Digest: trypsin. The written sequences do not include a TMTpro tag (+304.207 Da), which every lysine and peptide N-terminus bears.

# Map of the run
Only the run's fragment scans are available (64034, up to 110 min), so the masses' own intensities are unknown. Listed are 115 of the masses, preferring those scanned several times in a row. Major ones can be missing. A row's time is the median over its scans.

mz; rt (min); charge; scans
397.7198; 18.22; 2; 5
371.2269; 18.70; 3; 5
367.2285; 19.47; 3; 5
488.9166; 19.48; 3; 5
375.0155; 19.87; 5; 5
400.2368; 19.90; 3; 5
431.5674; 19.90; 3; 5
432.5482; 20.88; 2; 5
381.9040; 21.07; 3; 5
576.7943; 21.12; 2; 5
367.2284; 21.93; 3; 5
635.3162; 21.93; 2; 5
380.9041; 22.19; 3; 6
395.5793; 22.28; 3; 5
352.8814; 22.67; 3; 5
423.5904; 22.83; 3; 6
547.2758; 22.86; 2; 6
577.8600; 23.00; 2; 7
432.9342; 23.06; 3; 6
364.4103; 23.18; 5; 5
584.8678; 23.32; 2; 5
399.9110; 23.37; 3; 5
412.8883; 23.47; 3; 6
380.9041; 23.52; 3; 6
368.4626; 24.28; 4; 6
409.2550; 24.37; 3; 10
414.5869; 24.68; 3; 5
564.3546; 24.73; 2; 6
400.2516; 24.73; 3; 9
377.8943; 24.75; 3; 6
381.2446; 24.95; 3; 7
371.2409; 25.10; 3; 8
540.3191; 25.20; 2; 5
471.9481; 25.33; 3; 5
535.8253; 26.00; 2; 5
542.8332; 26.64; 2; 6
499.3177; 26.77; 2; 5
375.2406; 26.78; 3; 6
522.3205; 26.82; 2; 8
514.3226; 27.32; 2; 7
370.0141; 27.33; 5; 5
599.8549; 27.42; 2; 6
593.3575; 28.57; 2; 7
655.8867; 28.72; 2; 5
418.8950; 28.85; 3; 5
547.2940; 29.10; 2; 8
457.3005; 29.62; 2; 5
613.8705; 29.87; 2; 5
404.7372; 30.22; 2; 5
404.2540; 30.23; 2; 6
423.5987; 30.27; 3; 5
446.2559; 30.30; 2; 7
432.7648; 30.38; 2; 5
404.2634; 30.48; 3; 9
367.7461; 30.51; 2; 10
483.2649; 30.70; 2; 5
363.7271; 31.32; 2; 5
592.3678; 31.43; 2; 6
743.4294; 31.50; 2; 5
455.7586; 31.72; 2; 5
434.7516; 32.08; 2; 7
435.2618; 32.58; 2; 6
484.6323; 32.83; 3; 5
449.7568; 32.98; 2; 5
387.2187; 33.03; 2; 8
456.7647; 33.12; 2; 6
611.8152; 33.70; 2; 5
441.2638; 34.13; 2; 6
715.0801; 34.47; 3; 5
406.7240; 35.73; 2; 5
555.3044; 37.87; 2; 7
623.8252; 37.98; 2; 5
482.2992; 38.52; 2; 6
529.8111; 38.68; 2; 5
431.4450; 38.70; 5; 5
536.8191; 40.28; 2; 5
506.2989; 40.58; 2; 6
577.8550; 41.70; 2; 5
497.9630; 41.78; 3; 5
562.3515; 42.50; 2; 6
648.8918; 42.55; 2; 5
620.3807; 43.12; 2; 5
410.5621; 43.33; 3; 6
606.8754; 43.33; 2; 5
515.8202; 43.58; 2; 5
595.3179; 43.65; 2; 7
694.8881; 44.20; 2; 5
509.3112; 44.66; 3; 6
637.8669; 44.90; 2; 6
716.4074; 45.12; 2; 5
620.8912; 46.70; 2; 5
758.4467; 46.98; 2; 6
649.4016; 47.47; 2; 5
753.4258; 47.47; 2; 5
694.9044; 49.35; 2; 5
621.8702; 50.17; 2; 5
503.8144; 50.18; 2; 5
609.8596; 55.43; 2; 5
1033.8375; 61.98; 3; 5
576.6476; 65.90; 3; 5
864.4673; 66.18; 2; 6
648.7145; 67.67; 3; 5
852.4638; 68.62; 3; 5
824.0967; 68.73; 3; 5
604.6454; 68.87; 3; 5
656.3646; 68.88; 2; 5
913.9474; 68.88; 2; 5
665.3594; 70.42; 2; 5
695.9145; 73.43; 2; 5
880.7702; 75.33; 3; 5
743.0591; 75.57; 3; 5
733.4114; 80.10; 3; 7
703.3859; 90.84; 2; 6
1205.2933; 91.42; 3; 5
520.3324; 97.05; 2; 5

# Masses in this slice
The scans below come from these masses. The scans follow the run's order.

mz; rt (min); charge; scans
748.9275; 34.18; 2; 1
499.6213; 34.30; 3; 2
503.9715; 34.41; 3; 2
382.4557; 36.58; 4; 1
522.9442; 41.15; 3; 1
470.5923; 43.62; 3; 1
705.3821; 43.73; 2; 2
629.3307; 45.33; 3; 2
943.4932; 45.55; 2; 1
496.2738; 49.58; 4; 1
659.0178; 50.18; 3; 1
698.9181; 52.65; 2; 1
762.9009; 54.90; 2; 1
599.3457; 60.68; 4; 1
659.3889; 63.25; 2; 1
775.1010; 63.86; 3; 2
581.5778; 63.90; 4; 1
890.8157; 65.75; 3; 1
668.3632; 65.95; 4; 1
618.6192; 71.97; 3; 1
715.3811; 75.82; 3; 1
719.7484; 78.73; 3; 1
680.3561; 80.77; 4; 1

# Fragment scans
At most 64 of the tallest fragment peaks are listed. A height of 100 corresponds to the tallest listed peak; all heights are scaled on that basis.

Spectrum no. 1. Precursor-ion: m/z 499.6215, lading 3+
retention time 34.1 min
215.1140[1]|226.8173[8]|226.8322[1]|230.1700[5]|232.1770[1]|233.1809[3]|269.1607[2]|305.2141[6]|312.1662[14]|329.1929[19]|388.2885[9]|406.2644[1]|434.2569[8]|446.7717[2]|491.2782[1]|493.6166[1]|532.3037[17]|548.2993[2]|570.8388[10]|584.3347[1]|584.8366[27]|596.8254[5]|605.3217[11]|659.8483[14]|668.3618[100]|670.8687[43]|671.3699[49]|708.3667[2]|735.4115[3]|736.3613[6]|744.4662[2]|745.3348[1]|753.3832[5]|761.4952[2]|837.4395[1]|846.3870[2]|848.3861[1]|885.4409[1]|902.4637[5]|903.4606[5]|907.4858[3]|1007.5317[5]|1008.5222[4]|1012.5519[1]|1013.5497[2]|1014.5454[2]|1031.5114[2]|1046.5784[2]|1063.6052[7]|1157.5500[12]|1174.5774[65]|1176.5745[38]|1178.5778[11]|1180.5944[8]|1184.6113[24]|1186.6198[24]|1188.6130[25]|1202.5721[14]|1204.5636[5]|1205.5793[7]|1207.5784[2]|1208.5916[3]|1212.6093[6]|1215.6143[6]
Peptide candidates:
1. EGGGMKPGR (very strong)
Ion assignments: 329.1929: y3, 761.4952: y4, 446.7717: y5²⁺, 1063.6052: y8, 532.3037: y8²⁺, 434.2569: b1, 491.2782: b2, 548.2993: b3, 605.3217: b4, 736.3613: b5, 584.8366: b6²⁺, 215.1140: y2-NH3, 312.1662: y3-NH3, 744.4662: y4-NH3, 1046.5784: y8-NH3, 406.2644: a1, 708.3667: a5, 493.6166: prec-H2O³⁺, 305.2141: intact tag

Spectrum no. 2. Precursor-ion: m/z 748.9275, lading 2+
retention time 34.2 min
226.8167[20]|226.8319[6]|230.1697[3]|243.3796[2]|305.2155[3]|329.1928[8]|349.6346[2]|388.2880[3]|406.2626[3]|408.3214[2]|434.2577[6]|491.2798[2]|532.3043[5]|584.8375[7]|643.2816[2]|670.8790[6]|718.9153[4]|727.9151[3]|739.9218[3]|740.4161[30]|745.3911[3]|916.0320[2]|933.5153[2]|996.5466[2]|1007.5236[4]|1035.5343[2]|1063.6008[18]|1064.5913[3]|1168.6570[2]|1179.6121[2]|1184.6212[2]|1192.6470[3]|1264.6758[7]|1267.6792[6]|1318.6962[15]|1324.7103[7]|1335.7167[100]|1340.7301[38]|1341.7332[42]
Same neutral mass as scan 1, in a different charge state and at about the same time. Shared peaks include that scan's b1, b2, b6²⁺, y3, y8 and y8²⁺.
Peptide candidates:
1. EGGGMKPGR (strong)
Ion assignments: 329.1928: y3, 1063.6008: y8, 532.3043: y8²⁺, 434.2577: b1, 491.2798: b2, 1168.6570: b6, 584.8375: b6²⁺, 406.2626: a1, 739.9218: prec-H2O²⁺, 740.4161: prec-NH3²⁺, 305.2155: intact tag

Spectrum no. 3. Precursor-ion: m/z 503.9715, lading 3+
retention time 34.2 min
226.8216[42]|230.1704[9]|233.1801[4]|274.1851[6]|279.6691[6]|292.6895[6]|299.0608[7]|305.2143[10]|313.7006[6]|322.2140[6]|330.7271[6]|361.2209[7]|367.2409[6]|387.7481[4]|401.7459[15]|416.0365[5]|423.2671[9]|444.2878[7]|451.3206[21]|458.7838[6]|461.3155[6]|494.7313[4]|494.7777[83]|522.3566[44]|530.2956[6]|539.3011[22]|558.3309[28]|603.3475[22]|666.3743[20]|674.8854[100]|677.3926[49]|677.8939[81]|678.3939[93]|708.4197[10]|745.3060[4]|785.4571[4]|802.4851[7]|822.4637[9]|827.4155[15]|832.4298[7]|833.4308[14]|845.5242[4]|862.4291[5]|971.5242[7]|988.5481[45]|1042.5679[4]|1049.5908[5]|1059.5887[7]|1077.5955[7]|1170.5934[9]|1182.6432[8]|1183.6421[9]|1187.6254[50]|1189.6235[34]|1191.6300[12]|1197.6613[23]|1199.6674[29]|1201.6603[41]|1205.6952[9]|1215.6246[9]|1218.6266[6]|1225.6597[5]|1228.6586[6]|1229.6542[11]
Peptide candidates:
1. RNINADAK (very strong)
Ion assignments: 451.3206: y1, 522.3566: y2, 708.4197: y4, 822.4637: y5, 1049.5908: y7, 461.3155: b1, 802.4851: b4, 401.7459: b4²⁺, 988.5481: b6, 494.7777: b6²⁺, 1059.5887: b7, 530.2956: b7²⁺, 558.3309: b2-NH3, 279.6691: b2-NH3²⁺, 785.4571: b4-NH3, 971.5242: b6-NH3, 1042.5679: b7-NH3, 305.2143: intact tag

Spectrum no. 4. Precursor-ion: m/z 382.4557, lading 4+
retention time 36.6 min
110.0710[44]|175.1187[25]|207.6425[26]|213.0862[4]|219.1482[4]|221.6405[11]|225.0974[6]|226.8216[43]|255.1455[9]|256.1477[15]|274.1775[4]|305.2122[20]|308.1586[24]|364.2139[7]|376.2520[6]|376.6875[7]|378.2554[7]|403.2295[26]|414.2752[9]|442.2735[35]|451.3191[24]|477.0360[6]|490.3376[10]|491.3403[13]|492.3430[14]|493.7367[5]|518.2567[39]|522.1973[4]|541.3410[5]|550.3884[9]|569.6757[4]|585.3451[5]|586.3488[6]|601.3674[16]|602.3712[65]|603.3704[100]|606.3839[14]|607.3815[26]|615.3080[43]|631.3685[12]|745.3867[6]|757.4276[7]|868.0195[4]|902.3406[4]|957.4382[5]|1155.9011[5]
Peptide candidates:
1. HVFSHPDVER (very strong)
Ion assignments: 175.1187: y1, 403.2295: y3, 518.2567: y4, 615.3080: y5, 308.1586: y5²⁺, 376.6875: y6²⁺, 493.7367: y8²⁺, 442.2735: b1, 221.6405: b1²⁺, 541.3410: b2, 757.4276: b4-H2O, 414.2752: a1, 110.0710: imm(H), 305.2122: intact tag

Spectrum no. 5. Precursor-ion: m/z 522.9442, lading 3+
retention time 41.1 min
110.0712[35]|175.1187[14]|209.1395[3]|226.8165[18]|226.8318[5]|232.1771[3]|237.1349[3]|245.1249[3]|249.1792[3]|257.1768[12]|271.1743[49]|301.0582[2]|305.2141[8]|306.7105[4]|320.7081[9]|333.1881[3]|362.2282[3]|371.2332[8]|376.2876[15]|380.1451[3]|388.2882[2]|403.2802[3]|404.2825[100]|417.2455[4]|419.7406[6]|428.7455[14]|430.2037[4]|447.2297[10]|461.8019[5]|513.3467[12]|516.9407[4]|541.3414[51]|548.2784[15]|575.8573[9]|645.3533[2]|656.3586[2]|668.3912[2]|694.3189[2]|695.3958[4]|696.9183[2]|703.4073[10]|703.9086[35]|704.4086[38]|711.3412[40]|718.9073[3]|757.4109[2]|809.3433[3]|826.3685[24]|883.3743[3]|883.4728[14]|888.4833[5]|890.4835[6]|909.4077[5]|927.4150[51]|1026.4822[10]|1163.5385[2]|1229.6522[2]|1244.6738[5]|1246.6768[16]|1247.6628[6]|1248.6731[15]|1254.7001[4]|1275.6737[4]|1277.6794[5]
Peptide candidates:
1. VHVTDYTNASR (very strong)
Ion assignments: 175.1187: y1, 333.1881: y3, 447.2297: y4, 548.2784: y5, 711.3412: y6, 826.3685: y7, 927.4150: y8, 1026.4822: y9, 1163.5385: y10, 404.2825: b1, 541.3414: b2, 271.1743: b2²⁺, 320.7081: b3²⁺, 371.2332: b4²⁺, 428.7455: b5²⁺, 245.1249: y2-NH3, 430.2037: y4-NH3, 694.3189: y6-NH3, 809.3433: y7-NH3, 909.4077: y8-H2O, 362.2282: b4-H2O²⁺, 419.7406: b5-H2O²⁺, 376.2876: a1, 513.3467: a2, 516.9407: prec-H2O³⁺, 209.1395: HV-CO internal, 237.1349: HV internal, 380.1451: TDY internal, 110.0712: imm(H), 305.2141: intact tag

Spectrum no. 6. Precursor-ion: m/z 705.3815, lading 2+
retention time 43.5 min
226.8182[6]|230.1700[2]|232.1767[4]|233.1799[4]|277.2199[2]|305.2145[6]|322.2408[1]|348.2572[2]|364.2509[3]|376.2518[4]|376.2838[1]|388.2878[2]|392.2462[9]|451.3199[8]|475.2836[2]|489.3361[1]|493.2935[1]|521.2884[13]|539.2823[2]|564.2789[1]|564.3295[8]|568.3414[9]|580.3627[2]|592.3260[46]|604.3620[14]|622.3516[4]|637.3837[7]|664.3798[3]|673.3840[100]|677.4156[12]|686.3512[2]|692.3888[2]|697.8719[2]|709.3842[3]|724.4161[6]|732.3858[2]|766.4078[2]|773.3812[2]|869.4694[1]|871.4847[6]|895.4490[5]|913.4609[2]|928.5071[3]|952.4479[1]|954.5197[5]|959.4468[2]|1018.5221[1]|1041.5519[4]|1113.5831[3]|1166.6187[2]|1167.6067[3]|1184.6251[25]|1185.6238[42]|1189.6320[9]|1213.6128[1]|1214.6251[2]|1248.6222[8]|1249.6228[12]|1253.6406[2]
Peptide candidates:
1. SM[Oxidation]FSGEK (strong)
Ion assignments: 451.3199: y1, 580.3627: y2, 637.3837: y3, 724.4161: y4, 871.4847: y5, 1018.5221: y6, 392.2462: b1, 539.2823: b2, 686.3512: b3, 773.3812: b4, 959.4468: b6, 954.5197: y6-CH4SO, 475.2836: b2-CH4SO, 622.3516: b3-CH4SO, 709.3842: b4-CH4SO, 766.4078: b5-CH4SO, 895.4490: b6-CH4SO, 364.2509: a1, 673.3840: prec-CH4SO²⁺, 305.2145: intact tag

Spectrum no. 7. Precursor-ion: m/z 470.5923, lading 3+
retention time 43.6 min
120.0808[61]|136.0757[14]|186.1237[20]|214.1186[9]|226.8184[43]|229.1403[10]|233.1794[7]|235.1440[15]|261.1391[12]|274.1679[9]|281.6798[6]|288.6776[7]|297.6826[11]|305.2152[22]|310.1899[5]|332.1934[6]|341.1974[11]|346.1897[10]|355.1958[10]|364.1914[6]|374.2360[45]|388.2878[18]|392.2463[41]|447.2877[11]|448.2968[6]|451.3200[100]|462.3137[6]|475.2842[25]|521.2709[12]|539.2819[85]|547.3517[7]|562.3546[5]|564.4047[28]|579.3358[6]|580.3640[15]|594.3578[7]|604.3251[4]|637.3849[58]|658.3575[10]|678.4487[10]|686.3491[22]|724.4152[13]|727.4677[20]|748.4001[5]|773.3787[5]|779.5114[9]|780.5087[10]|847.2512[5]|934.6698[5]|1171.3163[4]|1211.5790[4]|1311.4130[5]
Same neutral mass as scan 6, at another charge and at about the same time. Shared peaks include that scan's b1, b2, b3, b4, y1, y2, y3 and y4.
Peptide candidates:
1. SM[Oxidation]FSGEK (very strong)
Ion assignments: 451.3200: y1, 580.3640: y2, 637.3849: y3, 724.4152: y4, 392.2463: b1, 539.2819: b2, 686.3491: b3, 773.3787: b4, 562.3546: y2-H2O, 281.6798: y2-H2O²⁺, 310.1899: y3-H2O²⁺, 475.2842: b2-CH4SO, 521.2709: b2-H2O, 658.3575: a3, 120.0808: imm(F), 305.2152: intact tag

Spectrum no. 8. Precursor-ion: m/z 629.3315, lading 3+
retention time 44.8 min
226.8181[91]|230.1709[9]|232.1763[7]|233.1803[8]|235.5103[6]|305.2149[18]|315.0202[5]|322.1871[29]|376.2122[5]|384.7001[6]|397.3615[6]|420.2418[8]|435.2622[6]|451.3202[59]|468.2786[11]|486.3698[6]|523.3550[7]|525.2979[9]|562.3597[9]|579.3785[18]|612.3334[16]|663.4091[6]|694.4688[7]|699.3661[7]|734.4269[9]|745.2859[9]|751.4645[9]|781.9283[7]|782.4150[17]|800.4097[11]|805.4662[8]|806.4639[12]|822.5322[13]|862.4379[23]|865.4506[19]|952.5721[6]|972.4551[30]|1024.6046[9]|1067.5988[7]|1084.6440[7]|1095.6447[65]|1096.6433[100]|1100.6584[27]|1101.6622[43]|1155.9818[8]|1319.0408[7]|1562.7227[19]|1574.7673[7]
Peptide candidates:
1. YGSSTDGYATQK (very strong)
Ion assignments: 451.3202: y1, 579.3785: y2, 751.4645: y4, 468.2786: b1, 525.2979: b2, 612.3334: b3, 699.3661: b4, 800.4097: b5, 972.4551: b7, 562.3597: y2-NH3, 663.4091: y3-NH3, 734.4269: y4-NH3, 305.2149: intact tag

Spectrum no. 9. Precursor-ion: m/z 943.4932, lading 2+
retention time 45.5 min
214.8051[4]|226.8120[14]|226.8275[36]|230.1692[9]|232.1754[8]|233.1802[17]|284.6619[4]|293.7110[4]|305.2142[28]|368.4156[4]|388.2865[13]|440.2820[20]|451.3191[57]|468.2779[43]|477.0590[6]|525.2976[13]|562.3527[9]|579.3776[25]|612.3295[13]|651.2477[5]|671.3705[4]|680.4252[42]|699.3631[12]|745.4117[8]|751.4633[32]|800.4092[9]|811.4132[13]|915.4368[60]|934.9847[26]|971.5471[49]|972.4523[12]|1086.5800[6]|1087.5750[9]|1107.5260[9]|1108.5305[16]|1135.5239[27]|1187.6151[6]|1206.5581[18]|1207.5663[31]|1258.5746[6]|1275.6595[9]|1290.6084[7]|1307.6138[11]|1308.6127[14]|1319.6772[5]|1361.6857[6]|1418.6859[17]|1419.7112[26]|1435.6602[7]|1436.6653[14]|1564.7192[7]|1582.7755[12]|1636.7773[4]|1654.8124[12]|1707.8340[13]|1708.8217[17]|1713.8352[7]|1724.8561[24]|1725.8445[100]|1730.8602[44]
Same neutral mass as scan 8, at another charge. Shared peaks include that scan's b2, b3, b4, b5, b7, y1, y2 and y4.
Peptide candidates:
1. YGSSTDGYATQK (very strong)
Ion assignments: 451.3191: y1, 579.3776: y2, 680.4252: y3, 751.4633: y4, 971.5471: y6, 1086.5800: y7, 1187.6151: y8, 1361.6857: y10, 468.2779: b1, 525.2976: b2, 612.3295: b3, 699.3631: b4, 800.4092: b5, 915.4368: b6, 972.4523: b7, 1135.5239: b8, 1206.5581: b9, 1307.6138: b10, 1435.6602: b11, 562.3527: y2-NH3, 440.2820: a1, 671.3705: a4, 1107.5260: a8, 934.9847: prec-NH3²⁺, 305.2142: intact tag, 1308.6127: b10 iso1

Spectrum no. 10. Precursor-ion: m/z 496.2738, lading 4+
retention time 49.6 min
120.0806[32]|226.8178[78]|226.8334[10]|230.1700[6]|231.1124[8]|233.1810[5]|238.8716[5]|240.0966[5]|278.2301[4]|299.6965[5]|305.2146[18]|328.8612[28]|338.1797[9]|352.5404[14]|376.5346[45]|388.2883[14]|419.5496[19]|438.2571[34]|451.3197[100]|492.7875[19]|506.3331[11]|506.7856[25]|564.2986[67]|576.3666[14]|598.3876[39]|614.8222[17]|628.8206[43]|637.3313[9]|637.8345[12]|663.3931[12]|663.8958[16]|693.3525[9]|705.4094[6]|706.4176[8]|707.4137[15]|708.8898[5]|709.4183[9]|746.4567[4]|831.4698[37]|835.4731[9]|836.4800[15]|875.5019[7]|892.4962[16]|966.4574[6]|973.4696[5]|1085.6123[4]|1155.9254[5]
Peptide candidates:
1. RVWEHDEQFK (very strong)
Ion assignments: 451.3197: y1, 598.3876: y2, 299.6965: y2²⁺, 746.4567: b3, 875.5019: b4, 438.2571: b4²⁺, 506.7856: b5²⁺, 564.2986: b6²⁺, 376.5346: b6³⁺, 628.8206: b7²⁺, 419.5496: b7³⁺, 709.4183: y3-NH3, 120.0806: imm(F), 305.2146: intact tag

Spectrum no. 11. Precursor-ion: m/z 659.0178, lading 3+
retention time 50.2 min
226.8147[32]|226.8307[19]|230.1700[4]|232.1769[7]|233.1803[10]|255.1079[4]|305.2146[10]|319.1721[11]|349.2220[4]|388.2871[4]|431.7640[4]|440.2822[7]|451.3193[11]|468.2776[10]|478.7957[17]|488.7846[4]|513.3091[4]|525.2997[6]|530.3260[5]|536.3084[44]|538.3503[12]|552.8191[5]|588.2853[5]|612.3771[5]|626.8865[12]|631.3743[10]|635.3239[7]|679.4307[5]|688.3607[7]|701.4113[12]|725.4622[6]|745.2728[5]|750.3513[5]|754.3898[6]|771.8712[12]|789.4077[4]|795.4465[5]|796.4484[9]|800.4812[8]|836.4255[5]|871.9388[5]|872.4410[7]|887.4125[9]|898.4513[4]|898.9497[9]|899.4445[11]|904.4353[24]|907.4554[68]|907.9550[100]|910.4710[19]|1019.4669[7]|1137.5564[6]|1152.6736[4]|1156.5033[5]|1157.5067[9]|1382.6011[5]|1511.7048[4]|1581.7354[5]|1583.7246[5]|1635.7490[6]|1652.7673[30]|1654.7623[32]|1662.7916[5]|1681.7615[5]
Peptide candidates:
1. YGYTDDRVYSK (very strong)
Ion assignments: 451.3193: y1, 538.3503: y2, 701.4113: y3, 800.4812: y4, 478.7957: y5²⁺, 536.3084: y6²⁺, 754.3898: y10²⁺, 468.2776: b1, 525.2997: b2, 688.3607: b3, 789.4077: b4, 904.4353: b5, 1019.4669: b6, 588.2853: b7²⁺, 440.2822: a1, 305.2146: intact tag

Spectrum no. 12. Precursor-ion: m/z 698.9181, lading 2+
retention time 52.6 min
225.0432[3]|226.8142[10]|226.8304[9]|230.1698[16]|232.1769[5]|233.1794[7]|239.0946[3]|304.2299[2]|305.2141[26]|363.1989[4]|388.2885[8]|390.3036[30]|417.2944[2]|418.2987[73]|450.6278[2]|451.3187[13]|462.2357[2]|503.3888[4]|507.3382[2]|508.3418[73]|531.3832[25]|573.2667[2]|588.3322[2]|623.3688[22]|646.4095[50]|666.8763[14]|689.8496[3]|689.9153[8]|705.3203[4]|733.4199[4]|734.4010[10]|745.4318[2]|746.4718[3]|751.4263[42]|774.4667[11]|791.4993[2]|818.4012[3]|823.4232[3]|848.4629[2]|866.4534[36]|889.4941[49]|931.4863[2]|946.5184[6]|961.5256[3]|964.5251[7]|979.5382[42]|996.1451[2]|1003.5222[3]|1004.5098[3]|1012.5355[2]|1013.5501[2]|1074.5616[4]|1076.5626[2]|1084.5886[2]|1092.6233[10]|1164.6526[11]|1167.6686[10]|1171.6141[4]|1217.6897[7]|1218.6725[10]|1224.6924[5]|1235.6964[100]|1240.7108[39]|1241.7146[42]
Peptide candidates:
1. IIDQDGK (moderate)
2. LIDQDGK (very weak)
I/L variants: identical fragment masses.
Ion assignments, taking the likeliest candidate: 451.3187: y1, 508.3418: y2, 623.3688: y3, 751.4263: y4, 866.4534: y5, 979.5382: y6, 418.2987: b1, 531.3832: b2, 646.4095: b3, 774.4667: b4, 889.4941: b5, 946.5184: b6, 733.4199: y4-H2O, 734.4010: y4-NH3, 961.5256: y6-H2O, 390.3036: a1, 503.3888: a2, 746.4718: a4, 689.9153: prec-H2O²⁺, 305.2141: intact tag

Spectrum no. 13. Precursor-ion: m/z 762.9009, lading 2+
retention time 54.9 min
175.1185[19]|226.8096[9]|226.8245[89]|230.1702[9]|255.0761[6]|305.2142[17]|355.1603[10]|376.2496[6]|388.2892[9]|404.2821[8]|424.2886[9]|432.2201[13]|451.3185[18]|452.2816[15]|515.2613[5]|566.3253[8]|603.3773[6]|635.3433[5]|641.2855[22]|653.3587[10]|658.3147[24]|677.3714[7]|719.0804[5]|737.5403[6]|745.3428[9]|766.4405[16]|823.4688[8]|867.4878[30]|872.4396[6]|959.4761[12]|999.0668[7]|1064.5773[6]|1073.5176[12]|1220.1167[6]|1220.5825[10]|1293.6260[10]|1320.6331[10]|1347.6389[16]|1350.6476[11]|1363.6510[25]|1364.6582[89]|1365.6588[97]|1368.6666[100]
Peptide candidates:
1. FNSLTPEQQ[Deamidated]R (weak)
2. FNSLTPEQ[Deamidated]QR (very weak)
Same sequence; the site is what is uncertain.
Ion assignments, taking the likeliest candidate: 175.1185: y1, 432.2201: y3, 658.3147: y5, 872.4396: y7, 959.4761: y8, 1073.5176: y9, 452.2816: b1, 566.3253: b2, 653.3587: b3, 766.4405: b4, 867.4878: b5, 641.2855: y5-NH3, 635.3433: b3-H2O, 424.2886: a1, 355.1603: PEQ internal, 305.2142: intact tag

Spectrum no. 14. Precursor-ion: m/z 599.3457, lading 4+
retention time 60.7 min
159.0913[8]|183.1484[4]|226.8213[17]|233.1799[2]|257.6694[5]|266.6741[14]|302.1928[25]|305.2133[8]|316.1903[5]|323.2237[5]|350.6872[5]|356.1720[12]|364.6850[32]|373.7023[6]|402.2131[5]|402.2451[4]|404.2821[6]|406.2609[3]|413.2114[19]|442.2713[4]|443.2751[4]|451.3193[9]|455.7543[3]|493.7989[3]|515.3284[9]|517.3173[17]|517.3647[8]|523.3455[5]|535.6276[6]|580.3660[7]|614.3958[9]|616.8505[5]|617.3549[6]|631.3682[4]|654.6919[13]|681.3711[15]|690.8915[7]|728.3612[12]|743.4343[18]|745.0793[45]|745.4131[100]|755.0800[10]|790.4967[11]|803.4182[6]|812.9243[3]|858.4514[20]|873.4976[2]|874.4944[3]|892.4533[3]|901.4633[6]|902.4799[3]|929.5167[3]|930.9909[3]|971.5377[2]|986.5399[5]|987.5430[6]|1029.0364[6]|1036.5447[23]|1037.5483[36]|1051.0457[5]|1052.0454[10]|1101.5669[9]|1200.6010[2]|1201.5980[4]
Peptide candidates:
1. VLPRDEFAESRPLEK (very strong)
Ion assignments: 451.3193: y1, 580.3660: y2, 790.4967: y4, 517.3173: y6²⁺, 617.3549: y8²⁺, 690.8915: y9²⁺, 812.9243: y11²⁺, 404.2821: b1, 517.3647: b2, 443.2751: b5²⁺, 616.8505: b8²⁺, 681.3711: b9²⁺, 535.6276: b11³⁺, 930.9909: y13-NH3²⁺, 305.2133: intact tag

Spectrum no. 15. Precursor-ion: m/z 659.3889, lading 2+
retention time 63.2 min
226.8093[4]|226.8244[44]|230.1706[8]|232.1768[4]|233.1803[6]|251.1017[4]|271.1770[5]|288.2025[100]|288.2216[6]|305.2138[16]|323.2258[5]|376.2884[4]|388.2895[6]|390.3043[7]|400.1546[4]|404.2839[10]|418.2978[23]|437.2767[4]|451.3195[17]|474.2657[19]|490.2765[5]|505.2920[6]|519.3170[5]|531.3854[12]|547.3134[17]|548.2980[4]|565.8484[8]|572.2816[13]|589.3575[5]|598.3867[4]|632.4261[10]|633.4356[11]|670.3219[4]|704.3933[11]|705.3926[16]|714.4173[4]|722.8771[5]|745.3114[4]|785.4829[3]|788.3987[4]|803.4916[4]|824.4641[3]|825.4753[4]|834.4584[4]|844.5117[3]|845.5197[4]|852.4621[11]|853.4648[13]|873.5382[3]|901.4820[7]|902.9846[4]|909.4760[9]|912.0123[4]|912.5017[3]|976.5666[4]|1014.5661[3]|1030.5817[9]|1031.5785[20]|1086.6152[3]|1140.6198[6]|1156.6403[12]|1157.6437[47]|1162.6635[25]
Peptide candidates:
1. LITPDADIR (strong)
Ion assignments: 288.2025: y2, 474.2657: y4, 418.2978: b1, 531.3854: b2, 632.4261: b3, 844.5117: b5, 1030.5817: b7, 271.1770: y2-NH3, 390.3043: a1, 305.2138: intact tag

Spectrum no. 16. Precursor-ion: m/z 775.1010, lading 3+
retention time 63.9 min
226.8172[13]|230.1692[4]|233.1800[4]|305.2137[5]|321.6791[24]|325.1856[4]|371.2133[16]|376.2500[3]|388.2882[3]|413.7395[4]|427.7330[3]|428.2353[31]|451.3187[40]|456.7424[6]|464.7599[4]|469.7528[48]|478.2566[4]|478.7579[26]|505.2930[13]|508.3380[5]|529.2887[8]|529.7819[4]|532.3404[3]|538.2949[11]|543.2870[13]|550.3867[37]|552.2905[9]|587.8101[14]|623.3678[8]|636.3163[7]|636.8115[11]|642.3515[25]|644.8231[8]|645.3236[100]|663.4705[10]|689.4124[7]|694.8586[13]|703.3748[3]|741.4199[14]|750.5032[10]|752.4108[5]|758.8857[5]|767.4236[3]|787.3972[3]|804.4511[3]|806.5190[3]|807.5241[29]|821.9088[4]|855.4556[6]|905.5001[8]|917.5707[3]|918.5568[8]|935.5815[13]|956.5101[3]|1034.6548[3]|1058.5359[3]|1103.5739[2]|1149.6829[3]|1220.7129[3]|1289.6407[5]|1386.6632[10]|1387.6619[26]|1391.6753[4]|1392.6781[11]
Peptide candidates:
1. AEHVNTFADVQGSIVK (very strong)
Ion assignments: 451.3187: y1, 550.3867: y2, 663.4705: y3, 750.5032: y4, 807.5241: y5, 935.5815: y6, 1034.6548: y7, 1149.6829: y8, 1220.7129: y9, 376.2500: b1, 505.2930: b2, 642.3515: b3, 321.6791: b3²⁺, 741.4199: b4, 371.2133: b4²⁺, 855.4556: b5, 428.2353: b5²⁺, 956.5101: b6, 478.7579: b6²⁺, 1103.5739: b7, 552.2905: b7²⁺, 587.8101: b8²⁺, 1289.6407: b9, 645.3236: b9²⁺, 694.8586: b10²⁺, 758.8857: b11²⁺, 787.3972: b12²⁺, 917.5707: y6-H2O, 918.5568: y6-NH3, 469.7528: b6-H2O²⁺, 543.2870: b7-H2O²⁺, 636.3163: b9-H2O²⁺, 636.8115: b9-NH3²⁺, 821.9088: b13-H2O²⁺, 305.2137: intact tag

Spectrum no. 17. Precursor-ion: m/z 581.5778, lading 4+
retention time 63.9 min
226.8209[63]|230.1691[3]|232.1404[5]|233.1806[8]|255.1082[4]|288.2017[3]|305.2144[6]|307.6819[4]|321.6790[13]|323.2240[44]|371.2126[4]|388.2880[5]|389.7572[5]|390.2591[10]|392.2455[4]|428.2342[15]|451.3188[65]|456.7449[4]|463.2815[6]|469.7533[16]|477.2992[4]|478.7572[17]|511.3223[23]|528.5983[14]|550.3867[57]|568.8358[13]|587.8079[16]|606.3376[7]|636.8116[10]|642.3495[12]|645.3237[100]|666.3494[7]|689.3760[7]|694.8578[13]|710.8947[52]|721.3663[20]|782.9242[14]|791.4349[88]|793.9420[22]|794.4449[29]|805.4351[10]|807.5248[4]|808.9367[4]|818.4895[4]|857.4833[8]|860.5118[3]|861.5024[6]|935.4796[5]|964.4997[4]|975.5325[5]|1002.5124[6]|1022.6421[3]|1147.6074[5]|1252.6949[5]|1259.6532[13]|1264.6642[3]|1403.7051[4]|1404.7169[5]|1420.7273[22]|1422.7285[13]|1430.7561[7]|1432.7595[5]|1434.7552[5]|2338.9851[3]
The same neutral mass as scan 16, at another charge and at about the same time. Shared peaks include scan 16's b5²⁺, b6²⁺, b8²⁺, b9²⁺, b10²⁺, y1, y2 and y5.
Peptide candidates:
1. AEHVNTFADVQGSIVK (very strong)
Ion assignments: 451.3188: y1, 550.3867: y2, 807.5248: y5, 642.3495: b3, 321.6790: b3²⁺, 371.2126: b4²⁺, 428.2342: b5²⁺, 478.7572: b6²⁺, 587.8079: b8²⁺, 645.3237: b9²⁺, 694.8578: b10²⁺, 469.7533: b6-H2O²⁺, 636.8116: b9-NH3²⁺, 477.2992: a2, 305.2144: intact tag

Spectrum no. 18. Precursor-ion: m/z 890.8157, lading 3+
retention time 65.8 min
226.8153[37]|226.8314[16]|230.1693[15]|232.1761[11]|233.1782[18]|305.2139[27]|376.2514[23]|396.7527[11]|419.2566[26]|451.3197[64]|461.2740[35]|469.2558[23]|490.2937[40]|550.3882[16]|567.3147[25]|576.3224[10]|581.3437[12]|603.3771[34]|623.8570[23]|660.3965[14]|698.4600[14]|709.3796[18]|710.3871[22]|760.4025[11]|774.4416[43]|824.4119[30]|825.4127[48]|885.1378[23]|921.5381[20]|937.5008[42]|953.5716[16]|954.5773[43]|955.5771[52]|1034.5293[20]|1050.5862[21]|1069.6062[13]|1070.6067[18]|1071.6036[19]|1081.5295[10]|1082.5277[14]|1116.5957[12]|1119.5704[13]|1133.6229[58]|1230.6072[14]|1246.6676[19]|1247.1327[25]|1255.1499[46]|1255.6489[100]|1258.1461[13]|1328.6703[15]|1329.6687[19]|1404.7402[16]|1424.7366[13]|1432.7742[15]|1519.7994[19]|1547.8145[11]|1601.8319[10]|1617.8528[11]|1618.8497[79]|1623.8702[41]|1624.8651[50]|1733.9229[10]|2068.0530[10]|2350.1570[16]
Peptide candidates:
1. NAIGNYITSGELPDENARK (very strong)
Ion assignments: 451.3197: y1, 396.7527: y4²⁺, 921.5381: y5, 461.2740: y5²⁺, 1133.6229: y7, 567.3147: y7²⁺, 623.8570: y8²⁺, 1432.7742: y10, 1519.7994: y11, 760.4025: y11²⁺, 1733.9229: y13, 2068.0530: y16, 1034.5293: y16²⁺, 419.2566: b1, 490.2937: b2, 603.3771: b3, 660.3965: b4, 774.4416: b5, 937.5008: b6, 1050.5862: b7, 1424.7366: b11, 1116.5957: y7-NH3, 1617.8528: b13-NH3, 885.1378: prec-NH3³⁺, 305.2139: intact tag

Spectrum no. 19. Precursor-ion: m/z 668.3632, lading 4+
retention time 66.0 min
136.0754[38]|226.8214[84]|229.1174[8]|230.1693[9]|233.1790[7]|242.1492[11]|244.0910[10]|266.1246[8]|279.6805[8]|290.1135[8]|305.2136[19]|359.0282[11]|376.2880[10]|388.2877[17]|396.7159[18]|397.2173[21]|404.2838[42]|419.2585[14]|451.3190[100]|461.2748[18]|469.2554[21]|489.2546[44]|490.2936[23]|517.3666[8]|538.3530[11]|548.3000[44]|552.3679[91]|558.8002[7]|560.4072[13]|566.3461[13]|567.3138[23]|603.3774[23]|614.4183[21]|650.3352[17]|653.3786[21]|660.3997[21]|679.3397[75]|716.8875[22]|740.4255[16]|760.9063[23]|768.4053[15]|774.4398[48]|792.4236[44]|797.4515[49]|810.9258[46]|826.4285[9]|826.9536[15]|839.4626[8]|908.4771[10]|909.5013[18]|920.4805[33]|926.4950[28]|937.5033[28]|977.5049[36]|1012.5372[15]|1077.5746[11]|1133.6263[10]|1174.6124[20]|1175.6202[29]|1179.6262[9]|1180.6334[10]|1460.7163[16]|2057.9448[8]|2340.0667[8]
Same neutral mass as scan 18, in a different charge state and at about the same time. Shared peaks include scan 18's b3, b4, b5, b6, y1, y5²⁺, y7 and y7²⁺.
Peptide candidates:
1. NAIGNYITSGELPDENARK (very strong)
Ion assignments: 451.3190: y1, 226.8214: y3³⁺, 461.2748: y5²⁺, 1133.6263: y7, 567.3138: y7²⁺, 716.8875: y10²⁺, 810.9258: y12²⁺, 419.2585: b1, 490.2936: b2, 603.3774: b3, 660.3997: b4, 774.4398: b5, 937.5033: b6, 558.8002: y7-NH3²⁺, 920.4805: b6-NH3, 242.1492: AIG internal, 136.0754: imm(Y), 305.2136: intact tag

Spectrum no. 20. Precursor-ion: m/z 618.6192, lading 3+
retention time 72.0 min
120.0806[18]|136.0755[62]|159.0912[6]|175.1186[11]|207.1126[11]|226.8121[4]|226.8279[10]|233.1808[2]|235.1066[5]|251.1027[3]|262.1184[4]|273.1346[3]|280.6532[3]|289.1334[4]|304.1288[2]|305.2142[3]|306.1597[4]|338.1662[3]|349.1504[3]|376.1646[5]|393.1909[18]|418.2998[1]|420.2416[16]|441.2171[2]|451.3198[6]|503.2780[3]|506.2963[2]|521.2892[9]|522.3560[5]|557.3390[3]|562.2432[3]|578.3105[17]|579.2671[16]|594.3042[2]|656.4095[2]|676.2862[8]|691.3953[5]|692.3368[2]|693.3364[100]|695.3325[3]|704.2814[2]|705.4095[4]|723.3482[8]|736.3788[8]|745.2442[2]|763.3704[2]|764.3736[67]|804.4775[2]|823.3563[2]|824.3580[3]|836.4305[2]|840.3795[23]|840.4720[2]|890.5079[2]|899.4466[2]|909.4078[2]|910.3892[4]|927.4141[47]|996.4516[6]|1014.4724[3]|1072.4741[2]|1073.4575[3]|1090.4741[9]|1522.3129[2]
Peptide candidates:
1. DTGDAYSFNWSMR (very strong)
Ion assignments: 175.1186: y1, 306.1597: y2, 393.1909: y3, 579.2671: y4, 840.3795: y6, 927.4141: y7, 1090.4741: y8, 420.2416: b1, 521.2892: b2, 578.3105: b3, 693.3364: b4, 764.3736: b5, 1014.4724: b7, 289.1334: y2-NH3, 376.1646: y3-NH3, 562.2432: y4-NH3, 676.2862: y5-NH3, 823.3563: y6-NH3, 909.4078: y7-H2O, 910.3892: y7-NH3, 1072.4741: y8-H2O, 1073.4575: y8-NH3, 503.2780: b2-H2O, 996.4516: b7-H2O, 736.3788: a5, 207.1126: AY-CO internal, 235.1066: AY internal, 251.1027: YS internal, 262.1184: FN internal, 349.1504: SFN internal, 120.0806: imm(F), 136.0755: imm(Y), 159.0912: imm(W), 305.2142: intact tag
Apparently also in the isolation window: SSDEIQSFVLTPAR (3+, m/z 618.67): 557.3390: y5, 594.3042: b3, 656.4095: y6, 723.3482: b4, 836.4305: b5, 890.5079: y8

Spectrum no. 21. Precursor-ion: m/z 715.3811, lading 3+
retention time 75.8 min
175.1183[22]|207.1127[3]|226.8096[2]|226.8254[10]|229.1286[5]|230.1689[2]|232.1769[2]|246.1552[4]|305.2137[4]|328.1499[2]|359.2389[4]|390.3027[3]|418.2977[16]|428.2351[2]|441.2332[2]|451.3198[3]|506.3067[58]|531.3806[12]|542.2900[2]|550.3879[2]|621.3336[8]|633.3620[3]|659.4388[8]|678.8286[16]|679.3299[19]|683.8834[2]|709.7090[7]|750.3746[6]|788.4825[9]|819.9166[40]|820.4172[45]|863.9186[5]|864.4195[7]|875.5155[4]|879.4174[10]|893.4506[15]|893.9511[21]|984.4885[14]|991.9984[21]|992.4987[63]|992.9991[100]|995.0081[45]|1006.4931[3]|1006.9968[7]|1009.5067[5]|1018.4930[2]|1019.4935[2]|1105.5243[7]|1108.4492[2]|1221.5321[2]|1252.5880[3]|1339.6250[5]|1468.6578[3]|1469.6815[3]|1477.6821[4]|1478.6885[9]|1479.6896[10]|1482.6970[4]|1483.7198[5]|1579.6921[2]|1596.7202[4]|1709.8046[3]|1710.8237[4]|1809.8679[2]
Peptide candidates:
1. LIQESFSREEDFIAR (moderate)
2. LLQESFSREEDFIAR (very weak)
I/L variants: identical fragment masses.
Ion assignments, taking the likeliest candidate: 175.1183: y1, 246.1552: y2, 359.2389: y3, 506.3067: y4, 621.3336: y5, 750.3746: y6, 879.4174: y7, 678.8286: y11²⁺, 863.9186: y14²⁺, 418.2977: b1, 531.3806: b2, 659.4388: b3, 788.4825: b4, 875.5155: b5, 633.3620: b8²⁺, 819.9166: b11²⁺, 893.4506: b12²⁺, 229.1286: y2-NH3, 1018.4930: y8-NH3, 1105.5243: y9-NH3, 1252.5880: y10-NH3, 1339.6250: y11-NH3, 1468.6578: y12-NH3, 1596.7202: y13-NH3, 1709.8046: y14-NH3, 390.3027: a1, 709.7090: prec-NH3³⁺, 305.2137: intact tag, 679.3299: y11²⁺ iso1, 820.4172: b11²⁺ iso1, 864.4195: y14²⁺ iso1, 893.9511: b12²⁺ iso1, 1019.4935: y8-NH3 iso1

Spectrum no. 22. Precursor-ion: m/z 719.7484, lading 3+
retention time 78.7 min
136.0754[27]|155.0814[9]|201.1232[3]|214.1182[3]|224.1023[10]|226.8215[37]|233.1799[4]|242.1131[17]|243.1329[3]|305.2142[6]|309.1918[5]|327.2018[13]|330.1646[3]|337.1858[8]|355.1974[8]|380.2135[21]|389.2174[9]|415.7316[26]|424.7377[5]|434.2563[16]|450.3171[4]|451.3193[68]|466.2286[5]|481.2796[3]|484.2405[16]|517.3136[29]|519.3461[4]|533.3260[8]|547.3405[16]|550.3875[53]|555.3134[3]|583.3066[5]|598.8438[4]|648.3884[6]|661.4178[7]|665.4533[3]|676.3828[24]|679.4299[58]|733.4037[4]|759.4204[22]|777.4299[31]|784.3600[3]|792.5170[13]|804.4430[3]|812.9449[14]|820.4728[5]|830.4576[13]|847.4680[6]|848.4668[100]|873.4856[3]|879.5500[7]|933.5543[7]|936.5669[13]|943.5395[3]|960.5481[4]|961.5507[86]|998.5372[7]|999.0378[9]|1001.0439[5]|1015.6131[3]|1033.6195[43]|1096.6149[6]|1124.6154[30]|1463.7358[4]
Peptide candidates:
1. EIETALYPGSIEVK (very strong)
Ion assignments: 451.3193: y1, 550.3875: y2, 679.4299: y3, 792.5170: y4, 879.5500: y5, 936.5669: y6, 1033.6195: y7, 517.3136: y7²⁺, 598.8438: y8²⁺, 434.2563: b1, 547.3405: b2, 676.3828: b3, 777.4299: b4, 848.4668: b5, 961.5507: b6, 1124.6154: b7, 661.4178: y3-H2O, 1015.6131: y7-H2O, 759.4204: b4-H2O, 830.4576: b5-H2O, 943.5395: b6-H2O, 519.3461: a2, 648.3884: a3, 820.4728: a5, 933.5543: a6, 1096.6149: a7, 155.0814: PG internal, 201.1232: SI internal, 224.1023: PGS-H2O internal, 242.1131: PGS internal, 243.1329: IE internal, 330.1646: SIE internal, 355.1974: PGSI internal, 484.2405: PGSIE internal, 583.3066: PGSIEV internal, 136.0754: imm(Y), 305.2142: intact tag

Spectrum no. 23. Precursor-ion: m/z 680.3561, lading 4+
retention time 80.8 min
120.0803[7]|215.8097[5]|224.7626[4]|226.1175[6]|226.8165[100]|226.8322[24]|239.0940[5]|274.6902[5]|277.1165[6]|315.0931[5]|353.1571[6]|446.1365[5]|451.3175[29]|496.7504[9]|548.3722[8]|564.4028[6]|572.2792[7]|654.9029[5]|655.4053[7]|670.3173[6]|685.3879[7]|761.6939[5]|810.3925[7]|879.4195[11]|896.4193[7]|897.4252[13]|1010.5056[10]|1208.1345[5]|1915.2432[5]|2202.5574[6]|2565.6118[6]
Peptide candidates: not identified

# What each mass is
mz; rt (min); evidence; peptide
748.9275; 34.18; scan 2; EGGGMKPGR
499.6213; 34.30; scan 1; EGGGMKPGR
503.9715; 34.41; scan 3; RNINADAK
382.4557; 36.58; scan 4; HVFSHPDVER
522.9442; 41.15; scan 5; VHVTDYTNASR
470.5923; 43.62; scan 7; SM[Oxidation]FSGEK
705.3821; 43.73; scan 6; SM[Oxidation]FSGEK
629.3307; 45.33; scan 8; YGSSTDGYATQK
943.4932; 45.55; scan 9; YGSSTDGYATQK
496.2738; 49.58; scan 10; RVWEHDEQFK
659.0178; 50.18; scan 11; YGYTDDRVYSK
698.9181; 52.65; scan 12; IIDQDGK (I or L uncertain)
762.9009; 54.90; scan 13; FNSLTPEQQ[Deamidated]R (site uncertain)
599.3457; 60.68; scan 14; VLPRDEFAESRPLEK
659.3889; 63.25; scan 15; LITPDADIR
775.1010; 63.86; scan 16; AEHVNTFADVQGSIVK
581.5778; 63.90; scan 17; AEHVNTFADVQGSIVK
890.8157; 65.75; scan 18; NAIGNYITSGELPDENARK
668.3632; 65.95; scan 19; NAIGNYITSGELPDENARK
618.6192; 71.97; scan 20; DTGDAYSFNWSMR
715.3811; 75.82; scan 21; LIQESFSREEDFIAR (I or L uncertain)
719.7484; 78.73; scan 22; EIETALYPGSIEVK
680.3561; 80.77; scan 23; unknown